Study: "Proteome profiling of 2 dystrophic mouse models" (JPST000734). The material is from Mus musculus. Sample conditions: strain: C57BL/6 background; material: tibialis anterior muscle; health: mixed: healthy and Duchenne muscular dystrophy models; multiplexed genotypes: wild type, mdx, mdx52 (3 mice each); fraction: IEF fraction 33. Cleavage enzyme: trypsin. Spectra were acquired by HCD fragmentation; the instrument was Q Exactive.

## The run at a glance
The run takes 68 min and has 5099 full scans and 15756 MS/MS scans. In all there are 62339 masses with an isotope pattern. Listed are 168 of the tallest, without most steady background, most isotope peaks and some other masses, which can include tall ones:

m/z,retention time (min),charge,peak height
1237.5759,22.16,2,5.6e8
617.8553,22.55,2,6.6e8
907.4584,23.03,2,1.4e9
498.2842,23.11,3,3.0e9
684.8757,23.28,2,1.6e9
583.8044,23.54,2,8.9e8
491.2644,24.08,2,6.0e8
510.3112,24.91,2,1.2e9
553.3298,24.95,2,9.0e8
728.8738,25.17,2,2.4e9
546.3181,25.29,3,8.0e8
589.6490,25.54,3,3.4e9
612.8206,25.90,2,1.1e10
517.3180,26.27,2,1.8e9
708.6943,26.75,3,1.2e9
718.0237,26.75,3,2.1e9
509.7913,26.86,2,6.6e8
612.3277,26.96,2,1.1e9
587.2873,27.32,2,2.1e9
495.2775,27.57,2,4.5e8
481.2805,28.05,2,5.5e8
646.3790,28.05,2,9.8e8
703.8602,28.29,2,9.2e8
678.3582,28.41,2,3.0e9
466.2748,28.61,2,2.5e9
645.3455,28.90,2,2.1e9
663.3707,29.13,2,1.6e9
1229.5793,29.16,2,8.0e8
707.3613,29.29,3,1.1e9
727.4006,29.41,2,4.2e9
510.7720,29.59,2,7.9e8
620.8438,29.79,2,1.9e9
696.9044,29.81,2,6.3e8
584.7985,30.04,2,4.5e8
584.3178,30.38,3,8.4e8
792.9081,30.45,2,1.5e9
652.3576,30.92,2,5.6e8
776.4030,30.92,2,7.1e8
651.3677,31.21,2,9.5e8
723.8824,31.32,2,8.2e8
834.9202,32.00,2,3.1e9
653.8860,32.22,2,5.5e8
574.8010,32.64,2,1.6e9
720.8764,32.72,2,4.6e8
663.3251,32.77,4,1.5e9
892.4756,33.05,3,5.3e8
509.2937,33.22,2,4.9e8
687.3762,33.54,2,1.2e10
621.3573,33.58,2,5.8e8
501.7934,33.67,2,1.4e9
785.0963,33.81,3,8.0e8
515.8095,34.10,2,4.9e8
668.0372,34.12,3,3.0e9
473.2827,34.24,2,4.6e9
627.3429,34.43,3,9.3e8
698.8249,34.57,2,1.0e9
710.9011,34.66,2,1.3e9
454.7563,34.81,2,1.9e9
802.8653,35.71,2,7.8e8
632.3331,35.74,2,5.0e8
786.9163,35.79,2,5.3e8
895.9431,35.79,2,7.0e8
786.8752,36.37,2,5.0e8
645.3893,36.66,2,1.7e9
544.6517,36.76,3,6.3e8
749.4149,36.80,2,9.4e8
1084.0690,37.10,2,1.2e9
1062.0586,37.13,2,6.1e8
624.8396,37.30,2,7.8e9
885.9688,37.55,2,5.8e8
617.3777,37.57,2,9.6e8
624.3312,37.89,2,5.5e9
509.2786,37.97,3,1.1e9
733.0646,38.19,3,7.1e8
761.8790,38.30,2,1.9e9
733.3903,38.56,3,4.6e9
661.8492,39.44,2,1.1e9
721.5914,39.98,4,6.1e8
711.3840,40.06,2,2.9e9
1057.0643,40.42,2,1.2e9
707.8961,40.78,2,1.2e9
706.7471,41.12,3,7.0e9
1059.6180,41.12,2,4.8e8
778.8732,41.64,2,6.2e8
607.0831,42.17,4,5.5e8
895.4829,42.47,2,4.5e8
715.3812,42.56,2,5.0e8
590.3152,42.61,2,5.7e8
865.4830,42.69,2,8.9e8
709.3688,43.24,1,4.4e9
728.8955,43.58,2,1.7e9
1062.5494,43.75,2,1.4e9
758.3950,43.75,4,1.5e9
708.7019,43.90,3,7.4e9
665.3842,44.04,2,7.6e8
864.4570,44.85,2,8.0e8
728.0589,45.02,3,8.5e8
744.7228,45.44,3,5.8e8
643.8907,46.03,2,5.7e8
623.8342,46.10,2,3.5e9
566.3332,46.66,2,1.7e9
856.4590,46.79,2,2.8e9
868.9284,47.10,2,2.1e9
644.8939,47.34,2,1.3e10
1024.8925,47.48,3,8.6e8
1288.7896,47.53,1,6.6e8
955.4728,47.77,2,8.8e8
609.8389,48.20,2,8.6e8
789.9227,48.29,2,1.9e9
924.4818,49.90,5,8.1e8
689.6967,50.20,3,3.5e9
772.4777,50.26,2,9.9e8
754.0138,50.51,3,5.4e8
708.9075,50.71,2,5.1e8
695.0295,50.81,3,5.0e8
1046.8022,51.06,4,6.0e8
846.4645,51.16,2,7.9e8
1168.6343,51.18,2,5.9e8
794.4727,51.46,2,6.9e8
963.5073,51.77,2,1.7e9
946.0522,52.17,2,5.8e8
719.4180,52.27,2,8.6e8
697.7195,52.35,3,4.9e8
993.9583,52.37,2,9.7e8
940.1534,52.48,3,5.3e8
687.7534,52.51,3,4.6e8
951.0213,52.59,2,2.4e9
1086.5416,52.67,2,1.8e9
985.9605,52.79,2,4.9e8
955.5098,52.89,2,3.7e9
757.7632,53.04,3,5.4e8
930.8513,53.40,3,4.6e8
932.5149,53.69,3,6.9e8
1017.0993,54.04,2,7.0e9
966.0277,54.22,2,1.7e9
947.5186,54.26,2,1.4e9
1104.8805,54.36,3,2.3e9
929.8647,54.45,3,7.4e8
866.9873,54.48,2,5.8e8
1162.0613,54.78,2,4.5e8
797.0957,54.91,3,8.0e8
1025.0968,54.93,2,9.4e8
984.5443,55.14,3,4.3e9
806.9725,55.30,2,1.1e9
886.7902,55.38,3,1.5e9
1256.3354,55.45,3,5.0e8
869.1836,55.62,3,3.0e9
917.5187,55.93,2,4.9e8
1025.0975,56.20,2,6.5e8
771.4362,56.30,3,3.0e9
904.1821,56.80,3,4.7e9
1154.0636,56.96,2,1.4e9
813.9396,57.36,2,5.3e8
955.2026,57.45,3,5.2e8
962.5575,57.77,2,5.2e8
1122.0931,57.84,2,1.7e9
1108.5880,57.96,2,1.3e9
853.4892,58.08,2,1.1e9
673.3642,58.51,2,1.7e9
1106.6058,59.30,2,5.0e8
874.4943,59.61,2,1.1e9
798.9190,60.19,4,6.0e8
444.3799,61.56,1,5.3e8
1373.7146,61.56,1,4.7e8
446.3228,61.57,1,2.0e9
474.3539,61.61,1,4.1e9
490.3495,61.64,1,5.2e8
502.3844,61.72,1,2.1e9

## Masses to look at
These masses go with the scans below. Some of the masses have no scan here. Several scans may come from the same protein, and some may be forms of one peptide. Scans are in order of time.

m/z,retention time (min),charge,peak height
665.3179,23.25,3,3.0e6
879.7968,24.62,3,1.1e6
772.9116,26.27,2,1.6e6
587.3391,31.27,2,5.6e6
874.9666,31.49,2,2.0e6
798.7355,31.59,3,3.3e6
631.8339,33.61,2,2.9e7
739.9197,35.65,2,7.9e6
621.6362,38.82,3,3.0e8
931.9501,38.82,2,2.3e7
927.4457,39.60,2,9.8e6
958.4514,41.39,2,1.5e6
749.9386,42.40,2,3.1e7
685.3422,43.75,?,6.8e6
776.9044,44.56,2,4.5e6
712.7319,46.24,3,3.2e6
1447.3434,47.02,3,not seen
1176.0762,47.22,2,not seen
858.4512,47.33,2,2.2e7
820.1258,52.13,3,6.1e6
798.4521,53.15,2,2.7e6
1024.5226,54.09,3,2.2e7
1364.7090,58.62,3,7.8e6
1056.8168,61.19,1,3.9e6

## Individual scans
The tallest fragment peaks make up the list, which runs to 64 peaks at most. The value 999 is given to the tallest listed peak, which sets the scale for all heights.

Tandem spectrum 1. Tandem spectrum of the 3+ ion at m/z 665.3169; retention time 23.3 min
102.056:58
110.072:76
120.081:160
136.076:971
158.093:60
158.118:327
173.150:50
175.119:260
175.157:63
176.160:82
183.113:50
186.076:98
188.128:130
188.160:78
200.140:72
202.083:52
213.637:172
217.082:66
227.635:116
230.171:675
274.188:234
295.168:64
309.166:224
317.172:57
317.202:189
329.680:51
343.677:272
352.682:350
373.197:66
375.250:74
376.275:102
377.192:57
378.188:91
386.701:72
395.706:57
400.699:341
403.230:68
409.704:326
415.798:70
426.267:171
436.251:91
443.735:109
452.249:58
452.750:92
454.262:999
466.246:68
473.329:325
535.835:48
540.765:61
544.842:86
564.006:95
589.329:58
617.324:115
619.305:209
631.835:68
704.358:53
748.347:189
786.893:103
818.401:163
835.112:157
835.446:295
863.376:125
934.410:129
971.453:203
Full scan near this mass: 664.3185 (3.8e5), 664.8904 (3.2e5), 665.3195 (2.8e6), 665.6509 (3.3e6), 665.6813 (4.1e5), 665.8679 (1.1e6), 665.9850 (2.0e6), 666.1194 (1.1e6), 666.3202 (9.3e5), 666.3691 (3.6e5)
Plausible peptides:
1. (+229.16)-SHYSNIEAN(+0.98)ESEEVR | near certain
Protein: Calpain small subunit 1 (Capns1, O88456)
Identified fragments: [(454.262, "b2"), (136.076, "immonium Y"), (230.171, "tag ion"), (352.682, "b4++"), (400.699, "b5-H2O++"), (409.704, "b5++"), (343.677, "b4-H2O++"), (175.119, "y1"), (274.188, "y2"), (309.166, "b3++"), (619.305, "y5"), (317.202, "b1"), (748.347, "y6"), (426.267, "a2"), (818.401, "b5"), (934.410, "y8"), (863.376, "y7"), (227.635, "b2++"), (617.324, "b3"), (436.251, "b2-H2O"), (110.072, "immonium H"), (403.230, "y3"), (466.246, "b6++"), (217.082, "internal-ES"), (158.093, "y1-NH3"), (102.056, "immonium E"), (589.329, "a3"), (704.358, "b4"), (202.083, "internal-SN")]

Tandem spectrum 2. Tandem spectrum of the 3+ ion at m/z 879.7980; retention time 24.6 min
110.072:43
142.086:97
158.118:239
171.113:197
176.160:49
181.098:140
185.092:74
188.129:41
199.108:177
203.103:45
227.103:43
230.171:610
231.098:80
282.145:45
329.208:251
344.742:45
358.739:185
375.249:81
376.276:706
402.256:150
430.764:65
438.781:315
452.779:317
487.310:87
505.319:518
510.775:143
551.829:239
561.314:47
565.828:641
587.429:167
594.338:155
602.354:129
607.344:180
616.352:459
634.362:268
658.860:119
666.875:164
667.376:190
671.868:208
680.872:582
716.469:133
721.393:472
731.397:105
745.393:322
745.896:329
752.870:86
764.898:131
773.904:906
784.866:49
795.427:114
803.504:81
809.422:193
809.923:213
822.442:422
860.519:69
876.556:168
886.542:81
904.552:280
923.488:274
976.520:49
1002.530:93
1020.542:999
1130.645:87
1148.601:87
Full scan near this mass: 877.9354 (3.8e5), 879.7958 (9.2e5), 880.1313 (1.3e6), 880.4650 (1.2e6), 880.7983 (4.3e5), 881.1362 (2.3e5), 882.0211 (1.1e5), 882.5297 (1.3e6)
Plausible peptides:
1. (+229.16)-K(+229.16)ESTPETEEGAPTTSEEK(+229.16) | near certain
Protein: Small muscular protein (Smpx, Q9DC77)
Identified fragments: [(1020.542, "y7"), (773.904, "b10++"), (376.276, "y1"), (565.828, "b6++"), (230.171, "tag ion"), (680.872, "b8++"), (505.319, "y2"), (721.393, "y4"), (616.352, "b7++"), (822.442, "y5"), (745.896, "b9++ isotope"), (745.393, "b9++"), (452.779, "b4++"), (904.552, "b4"), (923.488, "y6"), (634.362, "y3"), (809.923, "b11++ isotope"), (671.868, "b8-H2O++"), (171.113, "internal-TP-CO"), (809.422, "b11++"), (358.739, "b2++"), (607.344, "b7-H2O++"), (199.108, "internal-TP"), (876.556, "a4"), (587.429, "b1"), (402.256, "b3++"), (510.775, "y7++"), (181.098, "internal-TP-H2O"), (716.469, "b2"), (764.898, "b10-H2O++"), (1130.645, "b6"), (1148.601, "y9"), (487.310, "y2-H2O"), (886.542, "b4-H2O"), (803.504, "b3"), (231.098, "internal-ET"), (185.092, "internal-TT-H2O"), (203.103, "internal-TT"), (227.103, "internal-PE")]

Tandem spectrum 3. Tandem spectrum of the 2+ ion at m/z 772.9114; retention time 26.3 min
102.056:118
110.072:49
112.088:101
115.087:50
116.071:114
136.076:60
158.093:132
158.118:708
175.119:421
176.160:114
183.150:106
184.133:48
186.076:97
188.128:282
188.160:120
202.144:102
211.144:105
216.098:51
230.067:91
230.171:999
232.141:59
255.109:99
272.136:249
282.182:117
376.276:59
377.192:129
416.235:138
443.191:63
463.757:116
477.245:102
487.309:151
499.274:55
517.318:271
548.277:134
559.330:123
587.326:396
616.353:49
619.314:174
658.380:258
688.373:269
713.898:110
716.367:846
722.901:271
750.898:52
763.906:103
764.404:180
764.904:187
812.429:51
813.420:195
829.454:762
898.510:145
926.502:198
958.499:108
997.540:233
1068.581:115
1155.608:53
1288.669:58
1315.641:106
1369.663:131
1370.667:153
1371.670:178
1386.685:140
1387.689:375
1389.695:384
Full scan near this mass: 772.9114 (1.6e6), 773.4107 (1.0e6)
Plausible peptides:
1. (+229.16)-EK(+100.02)EPIAASTNR | very likely
Protein: Spectrin alpha chain, non-erythrocytic 1 (Sptan1, P16546)
Identified fragments: [(230.171, "tag ion"), (716.367, "b3"), (829.454, "y8"), (175.119, "y1"), (587.326, "b2"), (688.373, "a3"), (272.136, "y2-NH3"), (997.540, "b6"), (926.502, "b5"), (813.420, "b4"), (764.904, "precursor-NH3++ isotope"), (764.404, "precursor-NH3++"), (619.314, "y6"), (898.510, "a5"), (548.277, "y5"), (158.093, "y1-NH3"), (559.330, "a2"), (102.056, "immonium E"), (282.182, "internal-PIA"), (463.757, "b5++"), (1068.581, "b7"), (958.499, "y9"), (183.150, "internal-PI-CO"), (211.144, "internal-PI"), (763.906, "precursor-H2O++"), (477.245, "y4"), (112.088, "immonium R-NH3"), (499.274, "b6++"), (1155.608, "b8"), (216.098, "internal-TN"), (812.429, "y8-NH3")]

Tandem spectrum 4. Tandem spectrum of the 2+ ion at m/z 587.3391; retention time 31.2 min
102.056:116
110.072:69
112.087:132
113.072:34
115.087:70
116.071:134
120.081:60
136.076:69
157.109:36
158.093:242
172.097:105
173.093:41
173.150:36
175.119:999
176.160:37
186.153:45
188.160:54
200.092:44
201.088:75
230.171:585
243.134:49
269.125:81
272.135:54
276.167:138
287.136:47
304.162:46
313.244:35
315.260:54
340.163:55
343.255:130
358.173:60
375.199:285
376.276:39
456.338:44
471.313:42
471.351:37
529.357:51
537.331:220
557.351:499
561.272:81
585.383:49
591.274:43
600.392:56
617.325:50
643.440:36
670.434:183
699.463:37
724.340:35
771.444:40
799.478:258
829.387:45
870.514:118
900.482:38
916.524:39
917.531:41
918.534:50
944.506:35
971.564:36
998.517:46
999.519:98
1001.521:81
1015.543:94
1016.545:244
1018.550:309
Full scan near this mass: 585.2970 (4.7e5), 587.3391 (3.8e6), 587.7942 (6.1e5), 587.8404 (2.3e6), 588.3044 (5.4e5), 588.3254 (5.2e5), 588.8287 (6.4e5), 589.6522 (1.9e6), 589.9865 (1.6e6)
Plausible peptides:
1. (+229.16)-VK(+100.02)LEAER | very likely
Protein: Serine--tRNA ligase, cytoplasmic (Sars1, P26638)
Identified fragments: [(175.119, "y1"), (230.171, "tag ion"), (557.351, "b2"), (375.199, "y3"), (799.478, "b4"), (158.093, "y1-NH3"), (670.434, "b3"), (112.087, "immonium R-NH3"), (870.514, "b5"), (102.056, "immonium E"), (201.088, "internal-EA"), (358.173, "y3-NH3"), (529.357, "a2"), (617.325, "y5"), (243.134, "internal-LE"), (287.136, "y2-NH3"), (304.162, "y2"), (173.093, "internal-EA-CO"), (157.109, "y1-H2O")]

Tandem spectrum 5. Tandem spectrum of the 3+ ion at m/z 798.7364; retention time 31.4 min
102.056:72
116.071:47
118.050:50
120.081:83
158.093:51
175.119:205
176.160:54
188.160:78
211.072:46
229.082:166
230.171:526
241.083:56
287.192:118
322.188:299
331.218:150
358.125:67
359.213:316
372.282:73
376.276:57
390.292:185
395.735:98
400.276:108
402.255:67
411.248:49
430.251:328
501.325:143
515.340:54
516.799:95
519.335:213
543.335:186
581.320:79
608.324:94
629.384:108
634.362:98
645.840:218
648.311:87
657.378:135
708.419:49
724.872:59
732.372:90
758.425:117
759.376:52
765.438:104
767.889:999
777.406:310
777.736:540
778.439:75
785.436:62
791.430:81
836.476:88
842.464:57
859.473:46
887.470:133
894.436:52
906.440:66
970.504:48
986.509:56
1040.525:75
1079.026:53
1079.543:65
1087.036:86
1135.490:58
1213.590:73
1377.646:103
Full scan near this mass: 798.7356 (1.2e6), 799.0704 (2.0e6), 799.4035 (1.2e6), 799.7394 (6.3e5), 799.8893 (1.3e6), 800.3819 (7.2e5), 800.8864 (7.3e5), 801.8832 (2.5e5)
Plausible peptides:
1. (+229.16)-EAINQGM(+15.99)DEELERDE(+14.02)K(+229.16) | very likely
Protein: Pyruvate dehydrogenase E1 component subunit beta, mitochondrial (Pdhb, Q9D051)
Identified fragments: [(777.736, "precursor-CH4SO+++ isotope"), (230.171, "tag ion"), (430.251, "b2"), (359.213, "b1"), (777.406, "precursor-CH4SO+++"), (645.840, "y8++"), (519.335, "y2"), (543.335, "b3"), (331.218, "a1"), (501.325, "y2-H2O"), (657.378, "b4"), (629.384, "a4"), (634.362, "y3"), (395.735, "y4++"), (516.799, "y6++"), (581.320, "y7++"), (1040.525, "b8-CH4SO"), (102.056, "immonium E"), (402.255, "a2"), (785.436, "b5"), (376.276, "y1"), (842.464, "b6"), (515.340, "a3")]

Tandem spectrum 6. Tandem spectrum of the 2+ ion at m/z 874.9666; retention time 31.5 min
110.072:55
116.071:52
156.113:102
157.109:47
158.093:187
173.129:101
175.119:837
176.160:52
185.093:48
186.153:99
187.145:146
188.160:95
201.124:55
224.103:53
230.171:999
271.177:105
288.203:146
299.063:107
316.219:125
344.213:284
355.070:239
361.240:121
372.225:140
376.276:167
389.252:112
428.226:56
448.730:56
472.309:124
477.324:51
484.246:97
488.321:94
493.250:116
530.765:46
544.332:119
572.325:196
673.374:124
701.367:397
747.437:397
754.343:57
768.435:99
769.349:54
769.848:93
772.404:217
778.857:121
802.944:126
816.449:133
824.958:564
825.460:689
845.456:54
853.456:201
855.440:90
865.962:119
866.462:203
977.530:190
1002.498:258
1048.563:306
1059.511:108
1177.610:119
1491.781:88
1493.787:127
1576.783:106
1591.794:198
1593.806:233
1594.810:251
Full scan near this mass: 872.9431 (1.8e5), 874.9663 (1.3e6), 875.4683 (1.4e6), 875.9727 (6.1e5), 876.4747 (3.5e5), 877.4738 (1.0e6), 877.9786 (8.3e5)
Plausible peptides:
1. (+229.16)-NK(+100.02)EATEGTTVTLR | very likely
Protein: Obscurin (Obscn, A2AAJ9)
Identified fragments: [(230.171, "tag ion"), (175.119, "y1"), (701.367, "b3"), (747.437, "y7"), (1048.563, "y10"), (344.213, "b1"), (1002.498, "b6"), (772.404, "b4"), (866.462, "precursor-H2O++ isotope"), (572.325, "b2"), (977.530, "y9"), (158.093, "y1-NH3"), (288.203, "y2"), (372.225, "y3-NH3"), (316.219, "a1"), (673.374, "a3"), (1177.610, "y11"), (544.332, "a2"), (865.962, "precursor-H2O++"), (389.252, "y3"), (1059.511, "b7"), (271.177, "y2-NH3"), (173.129, "internal-TV-CO"), (488.321, "y4"), (855.440, "b5-H2O"), (201.124, "internal-TV"), (157.109, "y1-H2O")]

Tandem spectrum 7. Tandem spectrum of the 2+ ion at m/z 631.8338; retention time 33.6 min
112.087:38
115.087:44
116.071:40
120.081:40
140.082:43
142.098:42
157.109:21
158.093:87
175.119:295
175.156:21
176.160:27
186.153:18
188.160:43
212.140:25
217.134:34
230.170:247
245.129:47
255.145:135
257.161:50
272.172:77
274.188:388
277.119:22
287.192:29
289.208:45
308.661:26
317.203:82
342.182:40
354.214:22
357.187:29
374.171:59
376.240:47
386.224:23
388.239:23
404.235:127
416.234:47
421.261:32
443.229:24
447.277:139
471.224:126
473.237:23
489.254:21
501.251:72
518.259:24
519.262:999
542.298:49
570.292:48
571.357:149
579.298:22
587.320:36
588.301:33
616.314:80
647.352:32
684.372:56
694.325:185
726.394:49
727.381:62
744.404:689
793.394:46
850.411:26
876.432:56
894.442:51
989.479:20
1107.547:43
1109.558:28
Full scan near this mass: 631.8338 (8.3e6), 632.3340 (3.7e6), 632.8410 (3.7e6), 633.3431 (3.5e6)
Plausible peptides:
1. (+229.16)-SSDPPFEVR | near certain
Protein: Pyruvate dehydrogenase E1 component subunit alpha, somatic form, mitochondrial (Pdha1, P35486)
Identified fragments: [(519.262, "b3"), (744.404, "y6"), (274.188, "y2"), (175.119, "y1"), (230.170, "tag ion"), (404.235, "b2"), (471.224, "internal-PPFE"), (158.093, "y1-NH3"), (317.203, "b1"), (616.314, "b4"), (501.251, "b3-H2O"), (727.381, "y6-NH3"), (374.171, "internal-PFE"), (257.161, "y2-NH3"), (726.394, "y6-H2O"), (570.292, "internal-PPFEV"), (376.240, "a2"), (245.129, "internal-PF"), (289.208, "a1"), (342.182, "internal-PPF"), (120.081, "immonium F"), (112.087, "immonium R-NH3"), (217.134, "internal-PF-CO"), (647.352, "y5"), (473.237, "internal-PFEV"), (386.224, "b2-H2O"), (277.119, "internal-FE"), (157.109, "y1-H2O"), (989.479, "b7")]

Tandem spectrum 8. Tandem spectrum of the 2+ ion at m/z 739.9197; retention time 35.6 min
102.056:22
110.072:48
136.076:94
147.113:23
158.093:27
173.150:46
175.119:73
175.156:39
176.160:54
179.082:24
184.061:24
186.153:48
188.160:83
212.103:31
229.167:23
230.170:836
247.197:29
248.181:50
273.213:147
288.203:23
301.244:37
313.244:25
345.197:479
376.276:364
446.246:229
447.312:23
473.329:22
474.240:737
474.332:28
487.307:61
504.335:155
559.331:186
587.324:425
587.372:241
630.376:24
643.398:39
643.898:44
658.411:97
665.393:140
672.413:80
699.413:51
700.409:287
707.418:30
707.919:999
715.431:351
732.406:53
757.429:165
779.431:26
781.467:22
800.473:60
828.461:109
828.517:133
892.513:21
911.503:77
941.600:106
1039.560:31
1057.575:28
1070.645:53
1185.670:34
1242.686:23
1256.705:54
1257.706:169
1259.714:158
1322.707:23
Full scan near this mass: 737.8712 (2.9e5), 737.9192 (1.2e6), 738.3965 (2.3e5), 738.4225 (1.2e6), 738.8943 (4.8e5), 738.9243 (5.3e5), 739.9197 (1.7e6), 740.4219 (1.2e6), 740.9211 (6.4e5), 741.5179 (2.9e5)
Plausible peptides:
1. (+229.16)-DEILGAM(+15.99)QK(+229.16) | near certain
Protein: Coiled-coil-helix-coiled-coil-helix domain-containing protein 7 (Chchd7, Q8K2Q5)
Identified fragments: [(707.919, "precursor-CH4SO++"), (230.170, "tag ion"), (474.240, "b2"), (345.197, "b1"), (587.324, "b3"), (376.276, "y1"), (715.431, "y5-CH4SO"), (700.409, "b4"), (587.372, "y3-CH4SO"), (446.246, "a2"), (559.331, "a3"), (757.429, "b5"), (504.335, "y2"), (828.517, "y6-CH4SO"), (828.461, "b6"), (941.600, "y7-CH4SO"), (658.411, "y4-CH4SO"), (672.413, "a4"), (911.503, "b7-CH4SO"), (487.307, "y2-NH3"), (800.473, "a6"), (1070.645, "y8-CH4SO"), (1039.560, "b8-CH4SO"), (779.431, "y5"), (102.056, "immonium E"), (892.513, "y6")]

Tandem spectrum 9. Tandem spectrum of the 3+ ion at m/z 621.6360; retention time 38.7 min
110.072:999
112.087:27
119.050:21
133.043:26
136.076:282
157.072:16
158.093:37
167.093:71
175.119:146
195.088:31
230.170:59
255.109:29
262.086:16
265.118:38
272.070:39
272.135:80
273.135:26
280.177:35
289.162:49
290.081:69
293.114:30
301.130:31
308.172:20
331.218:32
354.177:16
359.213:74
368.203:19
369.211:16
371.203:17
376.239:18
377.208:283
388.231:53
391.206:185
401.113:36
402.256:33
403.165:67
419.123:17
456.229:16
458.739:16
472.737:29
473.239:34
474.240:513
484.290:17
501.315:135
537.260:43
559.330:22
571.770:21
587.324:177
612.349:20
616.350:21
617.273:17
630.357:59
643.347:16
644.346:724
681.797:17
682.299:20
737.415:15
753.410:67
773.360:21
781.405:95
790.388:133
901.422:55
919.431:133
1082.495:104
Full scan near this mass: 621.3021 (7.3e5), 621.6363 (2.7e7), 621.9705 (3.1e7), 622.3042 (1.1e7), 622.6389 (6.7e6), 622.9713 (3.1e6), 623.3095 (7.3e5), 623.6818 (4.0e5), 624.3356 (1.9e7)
Plausible peptides:
1. (+229.16)-EDLGHYEC(+57.02)ELVNR | near certain
Protein: Obscurin (Obscn, A2AAJ9)
Identified fragments: [(110.072, "immonium H"), (644.346, "b4"), (474.240, "b2"), (136.076, "immonium Y"), (391.206, "b5++"), (587.324, "b3"), (175.119, "y1"), (501.315, "y4"), (790.388, "y6"), (919.431, "y7"), (1082.495, "y8"), (781.405, "b5"), (272.135, "y2-NH3"), (359.213, "b1"), (167.093, "internal-GH-CO"), (290.081, "internal-EC(+57.02)"), (403.165, "internal-C(+57.02)EL"), (753.410, "a5"), (630.357, "y5"), (230.170, "tag ion"), (901.422, "y7-H2O"), (388.231, "y3"), (289.162, "y2"), (537.260, "b7++"), (272.070, "internal-EC(+57.02)-H2O"), (265.118, "internal-YE-CO"), (158.093, "y1-NH3"), (401.113, "internal-EC(+57.02)E-H2O"), (473.239, "b6++ isotope"), (331.218, "a1"), (195.088, "internal-GH"), (301.130, "internal-HY"), (293.114, "internal-YE"), (472.737, "b6++"), (112.087, "immonium R-NH3"), (273.135, "internal-HY-CO"), (133.043, "immonium C(cam)"), (559.330, "a3"), (616.350, "a4"), (773.360, "y6-NH3"), (682.299, "b9++ isotope"), (612.349, "y5-H2O"), (308.172, "internal-LGH"), (681.797, "b9++"), (419.123, "internal-EC(+57.02)E"), (617.273, "b8++"), (484.290, "y4-NH3"), (371.203, "y3-NH3"), (456.229, "b2-H2O"), (262.086, "internal-EC(+57.02)-CO")]

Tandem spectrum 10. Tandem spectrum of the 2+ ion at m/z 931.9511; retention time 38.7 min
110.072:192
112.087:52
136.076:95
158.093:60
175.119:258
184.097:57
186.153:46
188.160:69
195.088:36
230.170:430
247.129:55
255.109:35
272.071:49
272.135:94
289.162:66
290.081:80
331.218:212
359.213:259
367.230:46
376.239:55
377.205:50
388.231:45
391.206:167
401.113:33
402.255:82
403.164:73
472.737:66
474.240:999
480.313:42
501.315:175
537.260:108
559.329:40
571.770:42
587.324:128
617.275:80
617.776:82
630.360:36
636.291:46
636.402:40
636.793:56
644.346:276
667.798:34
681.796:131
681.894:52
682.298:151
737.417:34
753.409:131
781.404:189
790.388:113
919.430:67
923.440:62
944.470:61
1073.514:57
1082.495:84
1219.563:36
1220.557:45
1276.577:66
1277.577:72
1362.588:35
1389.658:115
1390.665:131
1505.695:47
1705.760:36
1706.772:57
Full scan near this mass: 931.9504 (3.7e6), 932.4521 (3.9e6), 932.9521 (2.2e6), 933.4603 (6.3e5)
The same neutral mass as scan 9, at another charge and at about the same time. The peaks in common include scan 9's y1, y2, y3, y4, y5, y6, y7 and y8.
Plausible peptides:
1. (+229.16)-EDLGHYEC(+57.02)ELVNR | near certain
Protein: Obscurin (Obscn, A2AAJ9)
Identified fragments: [(474.240, "b2"), (230.170, "tag ion"), (644.346, "b4"), (359.213, "b1"), (175.119, "y1"), (331.218, "a1"), (110.072, "immonium H"), (781.404, "b5"), (501.315, "y4"), (682.298, "b9++ isotope"), (1390.665, "y11 isotope"), (753.409, "a5"), (681.796, "b9++"), (587.324, "b3"), (1389.658, "y11"), (790.388, "y6"), (537.260, "b7++"), (136.076, "immonium Y"), (272.135, "y2-NH3"), (1082.495, "y8"), (617.776, "b8++ isotope"), (290.081, "internal-EC(+57.02)"), (617.275, "b8++"), (403.164, "internal-C(+57.02)EL"), (1277.577, "y10 isotope"), (919.430, "y7"), (289.162, "y2"), (472.737, "b6++"), (1276.577, "y10"), (923.440, "precursor-NH3++"), (944.470, "b6"), (158.093, "y1-NH3"), (1073.514, "b7"), (112.087, "immonium R-NH3"), (272.071, "internal-EC(+57.02)-H2O"), (1220.557, "y9 isotope"), (388.231, "y3"), (559.329, "a3"), (630.360, "y5"), (195.088, "internal-GH"), (1219.563, "y9"), (1362.588, "b9")]

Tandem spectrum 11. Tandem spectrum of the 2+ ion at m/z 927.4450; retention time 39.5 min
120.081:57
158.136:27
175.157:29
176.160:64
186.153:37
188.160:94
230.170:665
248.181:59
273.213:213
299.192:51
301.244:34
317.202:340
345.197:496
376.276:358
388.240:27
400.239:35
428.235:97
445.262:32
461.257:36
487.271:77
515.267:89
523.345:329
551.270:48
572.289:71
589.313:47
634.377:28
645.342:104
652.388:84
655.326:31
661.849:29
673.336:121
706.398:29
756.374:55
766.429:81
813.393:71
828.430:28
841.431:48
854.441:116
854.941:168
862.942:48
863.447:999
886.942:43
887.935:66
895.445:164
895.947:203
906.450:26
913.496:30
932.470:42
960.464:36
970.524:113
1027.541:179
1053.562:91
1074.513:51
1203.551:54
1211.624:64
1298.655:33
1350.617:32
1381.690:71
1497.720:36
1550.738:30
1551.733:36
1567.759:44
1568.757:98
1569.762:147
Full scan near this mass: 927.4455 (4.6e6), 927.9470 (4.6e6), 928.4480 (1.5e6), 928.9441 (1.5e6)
Plausible peptides:
1. (+229.16)-DM(+15.99)SGTM(+15.99)GFNEFK(+229.16) | near certain
Protein: Sorcin (Sri, Q6P069)
Identified fragments: [(230.170, "tag ion"), (345.197, "b1"), (376.276, "y1"), (317.202, "a1"), (523.345, "y2"), (895.947, "precursor-CH4SO++ isotope"), (895.445, "precursor-CH4SO++"), (673.336, "b5-CH4SO"), (970.524, "y6"), (428.235, "b2-CH4SO"), (1053.562, "y7-CH4SO"), (515.267, "b3-CH4SO"), (652.388, "y3"), (766.429, "y4"), (572.289, "b4-CH4SO"), (1211.624, "y9-CH4SO"), (120.081, "immonium F"), (551.270, "a3"), (1298.655, "y10-CH4SO"), (913.496, "y5"), (634.377, "y3-H2O")]

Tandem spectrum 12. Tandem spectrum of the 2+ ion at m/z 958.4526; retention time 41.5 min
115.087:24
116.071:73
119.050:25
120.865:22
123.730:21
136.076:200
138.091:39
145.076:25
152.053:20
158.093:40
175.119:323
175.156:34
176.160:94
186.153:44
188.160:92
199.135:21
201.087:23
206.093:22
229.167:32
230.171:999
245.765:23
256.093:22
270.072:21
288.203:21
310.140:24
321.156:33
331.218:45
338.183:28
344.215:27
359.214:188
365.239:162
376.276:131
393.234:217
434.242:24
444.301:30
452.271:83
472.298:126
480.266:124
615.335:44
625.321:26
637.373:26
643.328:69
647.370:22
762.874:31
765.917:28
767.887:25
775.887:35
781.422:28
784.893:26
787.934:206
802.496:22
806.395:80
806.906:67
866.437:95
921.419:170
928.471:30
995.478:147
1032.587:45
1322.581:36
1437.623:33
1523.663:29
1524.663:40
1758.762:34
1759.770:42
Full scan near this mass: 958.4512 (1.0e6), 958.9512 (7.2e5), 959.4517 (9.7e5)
Plausible peptides:
1. (+229.16)-YSYYDESQGE(+14.02)IYR | very likely
Protein: Protein MEMO1 (Memo1, Q91VH6)
Identified fragments: [(230.171, "tag ion"), (175.119, "y1"), (393.234, "b1"), (136.076, "immonium Y"), (921.419, "b5"), (365.239, "a1"), (995.478, "y8"), (480.266, "b2"), (866.437, "y7"), (452.271, "a2"), (806.395, "b4"), (643.328, "b3"), (615.335, "a3"), (158.093, "y1-NH3"), (1524.663, "y12 isotope"), (1322.581, "b9"), (321.156, "y2-NH3"), (1523.663, "y12"), (338.183, "y2"), (625.321, "b3-H2O"), (434.242, "y3-NH3")]

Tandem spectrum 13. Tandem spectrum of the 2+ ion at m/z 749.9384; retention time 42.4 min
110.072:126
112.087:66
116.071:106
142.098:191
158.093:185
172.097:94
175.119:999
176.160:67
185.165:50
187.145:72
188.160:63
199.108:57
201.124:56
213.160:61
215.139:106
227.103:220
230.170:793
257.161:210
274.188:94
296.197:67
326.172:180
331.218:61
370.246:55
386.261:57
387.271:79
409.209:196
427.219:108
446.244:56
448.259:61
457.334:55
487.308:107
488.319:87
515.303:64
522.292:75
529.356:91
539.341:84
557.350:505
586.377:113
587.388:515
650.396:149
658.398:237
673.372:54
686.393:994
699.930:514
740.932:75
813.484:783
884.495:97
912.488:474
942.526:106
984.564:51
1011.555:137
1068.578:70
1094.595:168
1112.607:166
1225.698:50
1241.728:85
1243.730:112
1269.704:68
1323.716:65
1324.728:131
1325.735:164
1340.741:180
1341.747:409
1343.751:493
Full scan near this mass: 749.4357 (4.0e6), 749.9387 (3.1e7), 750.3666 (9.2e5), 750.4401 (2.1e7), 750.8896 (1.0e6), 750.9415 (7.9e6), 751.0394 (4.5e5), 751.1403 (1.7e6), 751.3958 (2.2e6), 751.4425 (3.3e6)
Plausible peptides:
1. (+229.16)-VK(+100.02)EPEVTIVR | very likely
Protein: Obscurin (Obscn, A2AAJ9)
Identified fragments: [(175.119, "y1"), (686.393, "b3"), (230.170, "tag ion"), (813.484, "y7"), (587.388, "y5"), (557.350, "b2"), (912.488, "b5"), (658.398, "a3"), (227.103, "internal-EP"), (257.161, "y2-NH3"), (158.093, "y1-NH3"), (326.172, "internal-PEV"), (1094.595, "b7-H2O"), (1112.607, "b7"), (1011.555, "b6"), (427.219, "internal-PEVT"), (942.526, "y8"), (215.139, "internal-TI"), (884.495, "a5"), (274.188, "y2"), (529.356, "a2"), (488.319, "y4"), (539.341, "b2-H2O"), (387.271, "y3"), (740.932, "precursor-H2O++"), (187.145, "internal-TI-CO"), (112.087, "immonium R-NH3"), (213.160, "internal-IV"), (199.108, "internal-EP-CO"), (201.124, "internal-VT"), (370.246, "y3-NH3"), (1225.698, "b8"), (185.165, "internal-IV-CO")]

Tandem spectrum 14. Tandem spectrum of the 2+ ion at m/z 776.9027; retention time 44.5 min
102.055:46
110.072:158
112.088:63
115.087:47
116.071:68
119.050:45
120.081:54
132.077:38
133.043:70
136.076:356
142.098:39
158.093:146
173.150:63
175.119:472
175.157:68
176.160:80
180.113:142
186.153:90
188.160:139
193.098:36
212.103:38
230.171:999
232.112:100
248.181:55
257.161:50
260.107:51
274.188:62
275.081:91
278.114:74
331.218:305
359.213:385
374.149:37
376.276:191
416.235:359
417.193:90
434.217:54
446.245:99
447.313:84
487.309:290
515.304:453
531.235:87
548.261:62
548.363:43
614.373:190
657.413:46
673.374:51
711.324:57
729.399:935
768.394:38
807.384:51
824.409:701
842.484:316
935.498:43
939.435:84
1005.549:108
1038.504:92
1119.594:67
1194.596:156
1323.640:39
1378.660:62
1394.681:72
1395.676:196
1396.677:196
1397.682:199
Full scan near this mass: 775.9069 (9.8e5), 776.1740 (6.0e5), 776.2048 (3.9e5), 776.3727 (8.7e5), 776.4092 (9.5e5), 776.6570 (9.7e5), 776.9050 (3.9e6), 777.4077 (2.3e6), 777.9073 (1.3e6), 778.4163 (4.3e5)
Plausible peptides:
1. (+229.16)-EGVVDIYNC(+57.02)VR | near certain
Protein: Receptor-type tyrosine-protein phosphatase mu (Ptprm, P28828)
Identified fragments: [(230.171, "tag ion"), (729.399, "b5"), (824.409, "y6"), (175.119, "y1"), (515.304, "b3"), (359.213, "b1"), (416.235, "b2"), (136.076, "immonium Y"), (842.484, "b6"), (331.218, "a1"), (487.309, "a3"), (614.373, "b4"), (1194.596, "y10"), (158.093, "y1-NH3"), (1005.549, "b7"), (232.112, "internal-C(+57.02)V-CO"), (1038.504, "y8"), (275.081, "internal-NC(+57.02)"), (417.193, "y3-NH3"), (531.235, "y4-NH3"), (939.435, "y7"), (278.114, "internal-YN"), (133.043, "immonium C(cam)"), (1119.594, "b8"), (112.088, "immonium R-NH3"), (274.188, "y2"), (548.261, "y4"), (711.324, "y5"), (434.217, "y3"), (807.384, "y6-NH3"), (260.107, "internal-C(+57.02)V"), (257.161, "y2-NH3"), (102.055, "immonium E"), (768.394, "precursor-NH3++"), (374.149, "internal-NC(+57.02)V")]

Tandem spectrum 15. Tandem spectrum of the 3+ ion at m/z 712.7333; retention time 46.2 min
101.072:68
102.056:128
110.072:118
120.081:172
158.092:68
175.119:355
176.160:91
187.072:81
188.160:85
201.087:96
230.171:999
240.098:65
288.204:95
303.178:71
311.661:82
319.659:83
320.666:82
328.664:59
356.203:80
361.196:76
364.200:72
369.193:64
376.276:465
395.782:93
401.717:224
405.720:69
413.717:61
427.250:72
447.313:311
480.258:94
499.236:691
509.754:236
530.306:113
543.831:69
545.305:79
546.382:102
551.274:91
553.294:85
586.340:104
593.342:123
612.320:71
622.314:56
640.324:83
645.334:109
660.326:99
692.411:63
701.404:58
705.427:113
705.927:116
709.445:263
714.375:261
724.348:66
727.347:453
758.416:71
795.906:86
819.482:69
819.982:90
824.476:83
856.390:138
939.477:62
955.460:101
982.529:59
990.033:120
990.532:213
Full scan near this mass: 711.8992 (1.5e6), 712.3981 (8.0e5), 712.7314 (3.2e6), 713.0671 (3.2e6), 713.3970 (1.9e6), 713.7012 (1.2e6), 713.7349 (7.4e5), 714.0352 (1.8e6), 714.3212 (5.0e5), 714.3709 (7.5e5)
Plausible peptides:
1. (+229.16)-N(-17.03)GDLDEVK(+229.16)DYVAK(+229.16) | likely
Protein: Myotrophin (Mtpn, P62774), if the peptide is right
Identified fragments: [(230.171, "tag ion"), (499.236, "b3"), (376.276, "y1"), (727.347, "b5"), (447.313, "y2"), (709.445, "y4"), (714.375, "b9++"), (856.390, "b6"), (102.056, "immonium E"), (705.927, "y8++ isotope"), (705.427, "y8++"), (546.382, "y3"), (955.460, "b7"), (819.982, "y10++ isotope"), (795.906, "b10++"), (824.476, "y5"), (612.320, "b4"), (819.482, "y10++"), (701.404, "internal-DEVK(+229.16)")]

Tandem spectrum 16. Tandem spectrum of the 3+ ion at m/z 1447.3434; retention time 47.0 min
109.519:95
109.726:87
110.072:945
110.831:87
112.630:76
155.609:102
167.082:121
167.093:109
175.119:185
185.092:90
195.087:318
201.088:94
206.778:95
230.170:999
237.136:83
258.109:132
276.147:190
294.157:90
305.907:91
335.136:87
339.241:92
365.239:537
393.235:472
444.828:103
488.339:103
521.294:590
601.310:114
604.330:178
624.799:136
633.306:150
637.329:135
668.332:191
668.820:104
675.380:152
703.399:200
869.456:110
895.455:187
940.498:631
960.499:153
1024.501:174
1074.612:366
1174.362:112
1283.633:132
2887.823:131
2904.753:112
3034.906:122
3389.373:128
Plausible peptides:
1. (+229.16)-YQM(+15.99)VQEGTTAELLVHGVEQEDAGEYTC(+57.02)DAGHTQSIAR picked at isotope +1 | very likely
Protein: Obscurin (Obscn, A2AAJ9)
Identified fragments: [(230.170, "tag ion"), (110.072, "immonium H"), (940.498, "y9"), (521.294, "b2"), (365.239, "a1"), (393.235, "b1"), (195.087, "internal-HG"), (703.399, "b4-CH4SO"), (668.332, "b3"), (895.455, "b5"), (175.119, "y1"), (604.330, "b3-CH4SO"), (1024.501, "b6"), (960.499, "b6-CH4SO"), (675.380, "y6"), (258.109, "internal-QE"), (869.456, "y8"), (167.093, "internal-HG-CO"), (201.088, "internal-AE"), (294.157, "internal-VHG"), (237.136, "internal-VH")]

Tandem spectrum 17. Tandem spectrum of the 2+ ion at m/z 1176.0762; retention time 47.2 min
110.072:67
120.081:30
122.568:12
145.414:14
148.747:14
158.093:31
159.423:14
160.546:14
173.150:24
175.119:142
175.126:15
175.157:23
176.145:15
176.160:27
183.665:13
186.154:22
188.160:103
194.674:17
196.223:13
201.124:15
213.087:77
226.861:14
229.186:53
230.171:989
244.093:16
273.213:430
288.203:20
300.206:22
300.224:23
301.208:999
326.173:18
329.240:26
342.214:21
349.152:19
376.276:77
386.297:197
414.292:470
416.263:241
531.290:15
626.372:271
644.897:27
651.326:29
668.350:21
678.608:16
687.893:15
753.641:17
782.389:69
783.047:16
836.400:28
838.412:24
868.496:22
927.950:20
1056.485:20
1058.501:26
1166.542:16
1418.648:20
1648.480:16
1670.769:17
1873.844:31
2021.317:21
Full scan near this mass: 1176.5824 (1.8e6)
Plausible peptides:
1. (+229.16)-ALPDIENYM(+15.99)FENHDQLR picked at isotope +1 | near certain
Protein: Protein unc-45 homolog B (Unc45b, Q8CGY6)
Identified fragments: [(301.208, "b1"), (230.171, "tag ion"), (414.292, "b2"), (273.213, "a1"), (626.372, "b4"), (416.263, "y3"), (386.297, "a2"), (175.119, "y1"), (213.087, "internal-PD"), (782.389, "y6"), (110.072, "immonium H"), (158.093, "y1-NH3"), (120.081, "immonium F"), (651.326, "y5-NH3"), (1058.501, "y8"), (868.496, "b6"), (668.350, "y5"), (1418.648, "y11-CH4SO"), (288.203, "y2"), (326.173, "internal-LPD"), (244.093, "internal-EN"), (531.290, "y4")]

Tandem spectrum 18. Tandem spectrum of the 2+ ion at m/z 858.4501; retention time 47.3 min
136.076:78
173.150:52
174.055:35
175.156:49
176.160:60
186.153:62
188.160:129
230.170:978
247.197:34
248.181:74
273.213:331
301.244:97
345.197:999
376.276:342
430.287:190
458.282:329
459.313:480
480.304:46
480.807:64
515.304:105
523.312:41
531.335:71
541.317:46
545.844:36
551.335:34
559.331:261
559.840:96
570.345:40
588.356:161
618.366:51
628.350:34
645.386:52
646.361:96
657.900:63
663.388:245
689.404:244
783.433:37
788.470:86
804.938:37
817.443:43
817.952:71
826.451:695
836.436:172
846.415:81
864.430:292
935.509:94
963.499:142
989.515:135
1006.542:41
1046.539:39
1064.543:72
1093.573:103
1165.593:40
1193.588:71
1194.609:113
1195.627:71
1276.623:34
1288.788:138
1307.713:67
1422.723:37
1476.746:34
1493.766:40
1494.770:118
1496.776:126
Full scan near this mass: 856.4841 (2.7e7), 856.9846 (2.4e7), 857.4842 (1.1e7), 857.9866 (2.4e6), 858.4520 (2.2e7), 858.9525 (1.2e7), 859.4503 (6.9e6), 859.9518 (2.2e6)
Plausible peptides:
1. (+229.16)-DLTSW(+31.99)VTEM(+15.99)K(+229.16) | very likely
Protein: Spectrin alpha chain, non-erythrocytic 1 (Sptan1, P16546)
Identified fragments: [(345.197, "b1"), (230.170, "tag ion"), (826.451, "precursor-CH4SO++"), (459.313, "y2-CH4SO"), (376.276, "y1"), (458.282, "b2"), (864.430, "b5"), (559.331, "b3"), (689.404, "y4-CH4SO"), (430.287, "a2"), (836.436, "a5"), (588.356, "y3-CH4SO"), (963.499, "b6"), (1093.573, "y7-CH4SO"), (646.361, "b4"), (935.509, "a6"), (788.470, "y5-CH4SO"), (846.415, "b5-H2O"), (1064.543, "b7"), (531.335, "a3"), (1193.588, "b8"), (1307.713, "y9-CH4SO"), (618.366, "a4"), (541.317, "b3-H2O"), (523.312, "y2"), (1006.542, "y6-CH4SO"), (1165.593, "a8"), (1046.539, "b7-H2O"), (628.350, "b4-H2O"), (1276.623, "b9-CH4SO")]

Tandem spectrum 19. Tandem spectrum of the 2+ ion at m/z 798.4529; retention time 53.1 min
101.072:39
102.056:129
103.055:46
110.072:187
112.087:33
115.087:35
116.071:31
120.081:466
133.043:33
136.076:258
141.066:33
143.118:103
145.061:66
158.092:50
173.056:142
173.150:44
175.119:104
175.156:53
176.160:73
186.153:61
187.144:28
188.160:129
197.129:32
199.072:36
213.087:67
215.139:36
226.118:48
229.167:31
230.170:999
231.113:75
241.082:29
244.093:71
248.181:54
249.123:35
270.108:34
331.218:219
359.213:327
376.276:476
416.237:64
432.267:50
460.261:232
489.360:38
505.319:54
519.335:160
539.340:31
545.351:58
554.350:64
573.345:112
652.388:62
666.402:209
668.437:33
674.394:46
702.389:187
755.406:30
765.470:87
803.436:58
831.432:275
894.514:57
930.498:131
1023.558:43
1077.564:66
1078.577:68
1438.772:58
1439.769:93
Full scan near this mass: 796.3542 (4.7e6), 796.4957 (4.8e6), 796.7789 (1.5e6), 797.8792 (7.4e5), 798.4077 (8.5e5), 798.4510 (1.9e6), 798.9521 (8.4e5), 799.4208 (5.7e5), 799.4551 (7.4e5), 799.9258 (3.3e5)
Plausible peptides:
1. (+229.16)-ETLEEVFE(+14.02)K(+229.16) | very likely
Protein: Nucleolin (Ncl, P09405)
Identified fragments: [(230.170, "tag ion"), (376.276, "y1"), (120.081, "immonium F"), (359.213, "b1"), (831.432, "b5"), (460.261, "b2"), (331.218, "a1"), (666.402, "y3"), (702.389, "b4"), (519.335, "y2"), (930.498, "b6"), (102.056, "immonium E"), (573.345, "b3"), (765.470, "y4"), (1077.564, "b7"), (803.436, "a5"), (545.351, "a3"), (894.514, "y5"), (432.267, "a2"), (674.394, "a4"), (1023.558, "y6"), (215.139, "internal-TL"), (197.129, "internal-TL-H2O"), (187.144, "internal-TL-CO")]

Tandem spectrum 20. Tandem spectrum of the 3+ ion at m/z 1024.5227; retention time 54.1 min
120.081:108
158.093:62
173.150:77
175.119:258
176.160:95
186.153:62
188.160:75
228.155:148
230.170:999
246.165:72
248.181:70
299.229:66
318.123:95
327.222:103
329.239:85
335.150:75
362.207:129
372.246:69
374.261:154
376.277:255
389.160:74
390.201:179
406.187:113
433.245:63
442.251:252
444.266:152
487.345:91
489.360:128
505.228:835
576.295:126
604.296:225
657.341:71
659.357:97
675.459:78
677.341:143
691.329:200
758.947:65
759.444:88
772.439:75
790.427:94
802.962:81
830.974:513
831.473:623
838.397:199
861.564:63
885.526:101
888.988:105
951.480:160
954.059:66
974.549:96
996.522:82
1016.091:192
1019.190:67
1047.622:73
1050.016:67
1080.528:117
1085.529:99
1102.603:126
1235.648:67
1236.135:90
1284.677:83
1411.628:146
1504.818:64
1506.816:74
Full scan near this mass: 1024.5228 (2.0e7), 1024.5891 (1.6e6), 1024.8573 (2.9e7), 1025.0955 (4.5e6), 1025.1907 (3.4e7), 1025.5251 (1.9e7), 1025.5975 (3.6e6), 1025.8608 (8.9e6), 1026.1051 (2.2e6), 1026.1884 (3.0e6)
Plausible peptides:
1. (+229.16)-C(+57.02)DVSFLESEDGSGK(+229.16)GAALITAVAC(+57.02)R | near certain
Protein: Hexokinase-2 (Hk2, O08528)
Identified fragments: [(230.170, "tag ion"), (505.228, "b2"), (831.473, "y15++ isotope"), (830.974, "y15++"), (175.119, "y1"), (604.296, "b3"), (691.329, "b4"), (838.397, "b5"), (390.201, "b1"), (951.480, "b6"), (1411.628, "b10"), (677.341, "y6"), (362.207, "a1"), (576.295, "y5"), (1102.603, "y11"), (1080.528, "b7"), (406.187, "y3"), (120.081, "immonium F"), (974.549, "y9"), (318.123, "y2-NH3"), (790.427, "y7"), (759.444, "y13++ isotope"), (996.522, "y18++"), (335.150, "y2"), (389.160, "y3-NH3"), (758.947, "y13++"), (158.093, "y1-NH3")]

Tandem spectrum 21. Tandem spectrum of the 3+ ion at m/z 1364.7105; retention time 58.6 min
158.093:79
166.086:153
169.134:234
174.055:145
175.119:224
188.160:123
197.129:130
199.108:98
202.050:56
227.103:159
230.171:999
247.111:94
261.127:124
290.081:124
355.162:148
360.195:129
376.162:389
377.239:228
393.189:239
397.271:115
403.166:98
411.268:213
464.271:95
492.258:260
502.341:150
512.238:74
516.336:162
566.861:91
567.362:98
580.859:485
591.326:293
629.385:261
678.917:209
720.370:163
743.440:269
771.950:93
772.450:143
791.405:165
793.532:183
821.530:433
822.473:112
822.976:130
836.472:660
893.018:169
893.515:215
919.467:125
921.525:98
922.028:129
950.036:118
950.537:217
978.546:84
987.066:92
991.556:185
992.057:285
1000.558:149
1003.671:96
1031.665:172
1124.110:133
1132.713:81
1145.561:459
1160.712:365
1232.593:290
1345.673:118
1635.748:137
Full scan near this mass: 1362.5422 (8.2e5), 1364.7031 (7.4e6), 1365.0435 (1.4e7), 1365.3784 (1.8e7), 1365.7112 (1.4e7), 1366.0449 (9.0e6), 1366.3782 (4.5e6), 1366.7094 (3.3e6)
Plausible peptides:
1. (+229.16)-FSK(+229.16)PLEPVEGELGGTVM(+15.99)LVC(+57.02)ELSPEQAEVVW(+31.99)R | very likely
Protein: Obscurin (Obscn, A2AAJ9)
Identified fragments: [(230.171, "tag ion"), (836.472, "b11++"), (580.859, "b6++"), (1145.561, "y9"), (821.530, "b3"), (376.162, "y2-NH3"), (1160.712, "b6"), (591.326, "y4"), (1232.593, "y10"), (992.057, "b15-H2O++ isotope"), (743.440, "b9++"), (629.385, "b7++"), (492.258, "y3"), (393.189, "y2"), (169.134, "internal-PV-CO"), (377.239, "b1"), (175.119, "y1"), (950.537, "b14++ isotope"), (893.515, "b12++ isotope"), (411.268, "b3++"), (678.917, "b8++"), (991.556, "b15-H2O++"), (793.532, "a3"), (1031.665, "b5"), (893.018, "b12++"), (791.405, "y6"), (720.370, "y5"), (516.336, "b5++"), (227.103, "internal-EP"), (1000.558, "b15++"), (355.162, "internal-PEQ"), (772.450, "b10++ isotope"), (197.129, "internal-PV"), (922.028, "b13++ isotope"), (360.195, "internal-VM(+15.99)L"), (919.467, "y7"), (290.081, "internal-C(+57.02)E"), (261.127, "internal-M(+15.99)L"), (1345.673, "y11"), (950.036, "b14++"), (403.166, "internal-C(+57.02)EL"), (199.108, "internal-EP-CO"), (921.525, "b13++"), (1003.671, "a5"), (464.271, "b2"), (247.111, "internal-VM(+15.99)"), (771.950, "b10++"), (1132.713, "a6"), (158.093, "y1-NH3"), (512.238, "internal-PVEGE")]

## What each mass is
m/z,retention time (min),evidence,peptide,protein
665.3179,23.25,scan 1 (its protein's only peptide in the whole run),(+229.16)-SHYSNIEAN(+0.98)ESEEVR,Capns1 (rests on one peptide)
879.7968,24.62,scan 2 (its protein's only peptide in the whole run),(+229.16)-K(+229.16)ESTPETEEGAPTTSEEK(+229.16),Smpx (rests on one peptide)
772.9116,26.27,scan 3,(+229.16)-EK(+100.02)EPIAASTNR,Sptan1
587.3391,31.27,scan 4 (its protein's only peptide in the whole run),(+229.16)-VK(+100.02)LEAER,Sars1 (rests on one peptide)
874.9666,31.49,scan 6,(+229.16)-NK(+100.02)EATEGTTVTLR,Obscn
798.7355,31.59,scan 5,(+229.16)-EAINQGM(+15.99)DEELERDE(+14.02)K(+229.16),Pdhb
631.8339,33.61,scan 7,(+229.16)-SSDPPFEVR,Pdha1
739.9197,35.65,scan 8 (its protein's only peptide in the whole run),(+229.16)-DEILGAM(+15.99)QK(+229.16),Chchd7 (rests on one peptide)
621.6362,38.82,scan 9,(+229.16)-EDLGHYEC(+57.02)ELVNR,Obscn
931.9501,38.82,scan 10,(+229.16)-EDLGHYEC(+57.02)ELVNR,Obscn
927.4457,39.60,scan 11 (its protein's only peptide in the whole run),(+229.16)-DM(+15.99)SGTM(+15.99)GFNEFK(+229.16),Sri (rests on one peptide)
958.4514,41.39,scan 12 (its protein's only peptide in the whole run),(+229.16)-YSYYDESQGE(+14.02)IYR,Memo1 (rests on one peptide)
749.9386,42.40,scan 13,(+229.16)-VK(+100.02)EPEVTIVR,Obscn
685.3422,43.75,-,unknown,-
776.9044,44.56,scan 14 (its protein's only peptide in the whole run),(+229.16)-EGVVDIYNC(+57.02)VR,Ptprm (rests on one peptide)
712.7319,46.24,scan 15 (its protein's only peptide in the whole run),(+229.16)-N(-17.03)GDLDEVK(+229.16)DYVAK(+229.16) (uncertain),"Mtpn, if the peptide is right (rests on one peptide)"
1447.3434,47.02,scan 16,(+229.16)-YQM(+15.99)VQEGTTAELLVHGVEQEDAGEYTC(+57.02)DAGHTQSIAR picked at isotope +1,Obscn
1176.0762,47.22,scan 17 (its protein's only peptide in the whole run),(+229.16)-ALPDIENYM(+15.99)FENHDQLR picked at isotope +1,Unc45b (rests on one peptide)
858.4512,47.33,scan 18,(+229.16)-DLTSW(+31.99)VTEM(+15.99)K(+229.16),Sptan1
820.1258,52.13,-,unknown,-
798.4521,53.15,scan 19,(+229.16)-ETLEEVFE(+14.02)K(+229.16),Ncl
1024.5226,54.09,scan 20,(+229.16)-C(+57.02)DVSFLESEDGSGK(+229.16)GAALITAVAC(+57.02)R,Hk2
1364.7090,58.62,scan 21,(+229.16)-FSK(+229.16)PLEPVEGELGGTVM(+15.99)LVC(+57.02)ELSPEQAEVVW(+31.99)R,Obscn
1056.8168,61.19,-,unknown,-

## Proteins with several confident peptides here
- Scans 3 and 18: 2 peptides of Spectrin alpha chain, non-erythrocytic 1 (Sptan1, P16546). These scans cover residues 372-381 and 802-812 of its 2472 residues.
- Scans 6, 9, 10, 13, 16 and 21: 5 peptides of Obscurin (Obscn, A2AAJ9). These scans cover residues 2244-2275, 3714-3726, 4969-5005, 5099-5108 and 7124-7136 of its 8886 residues.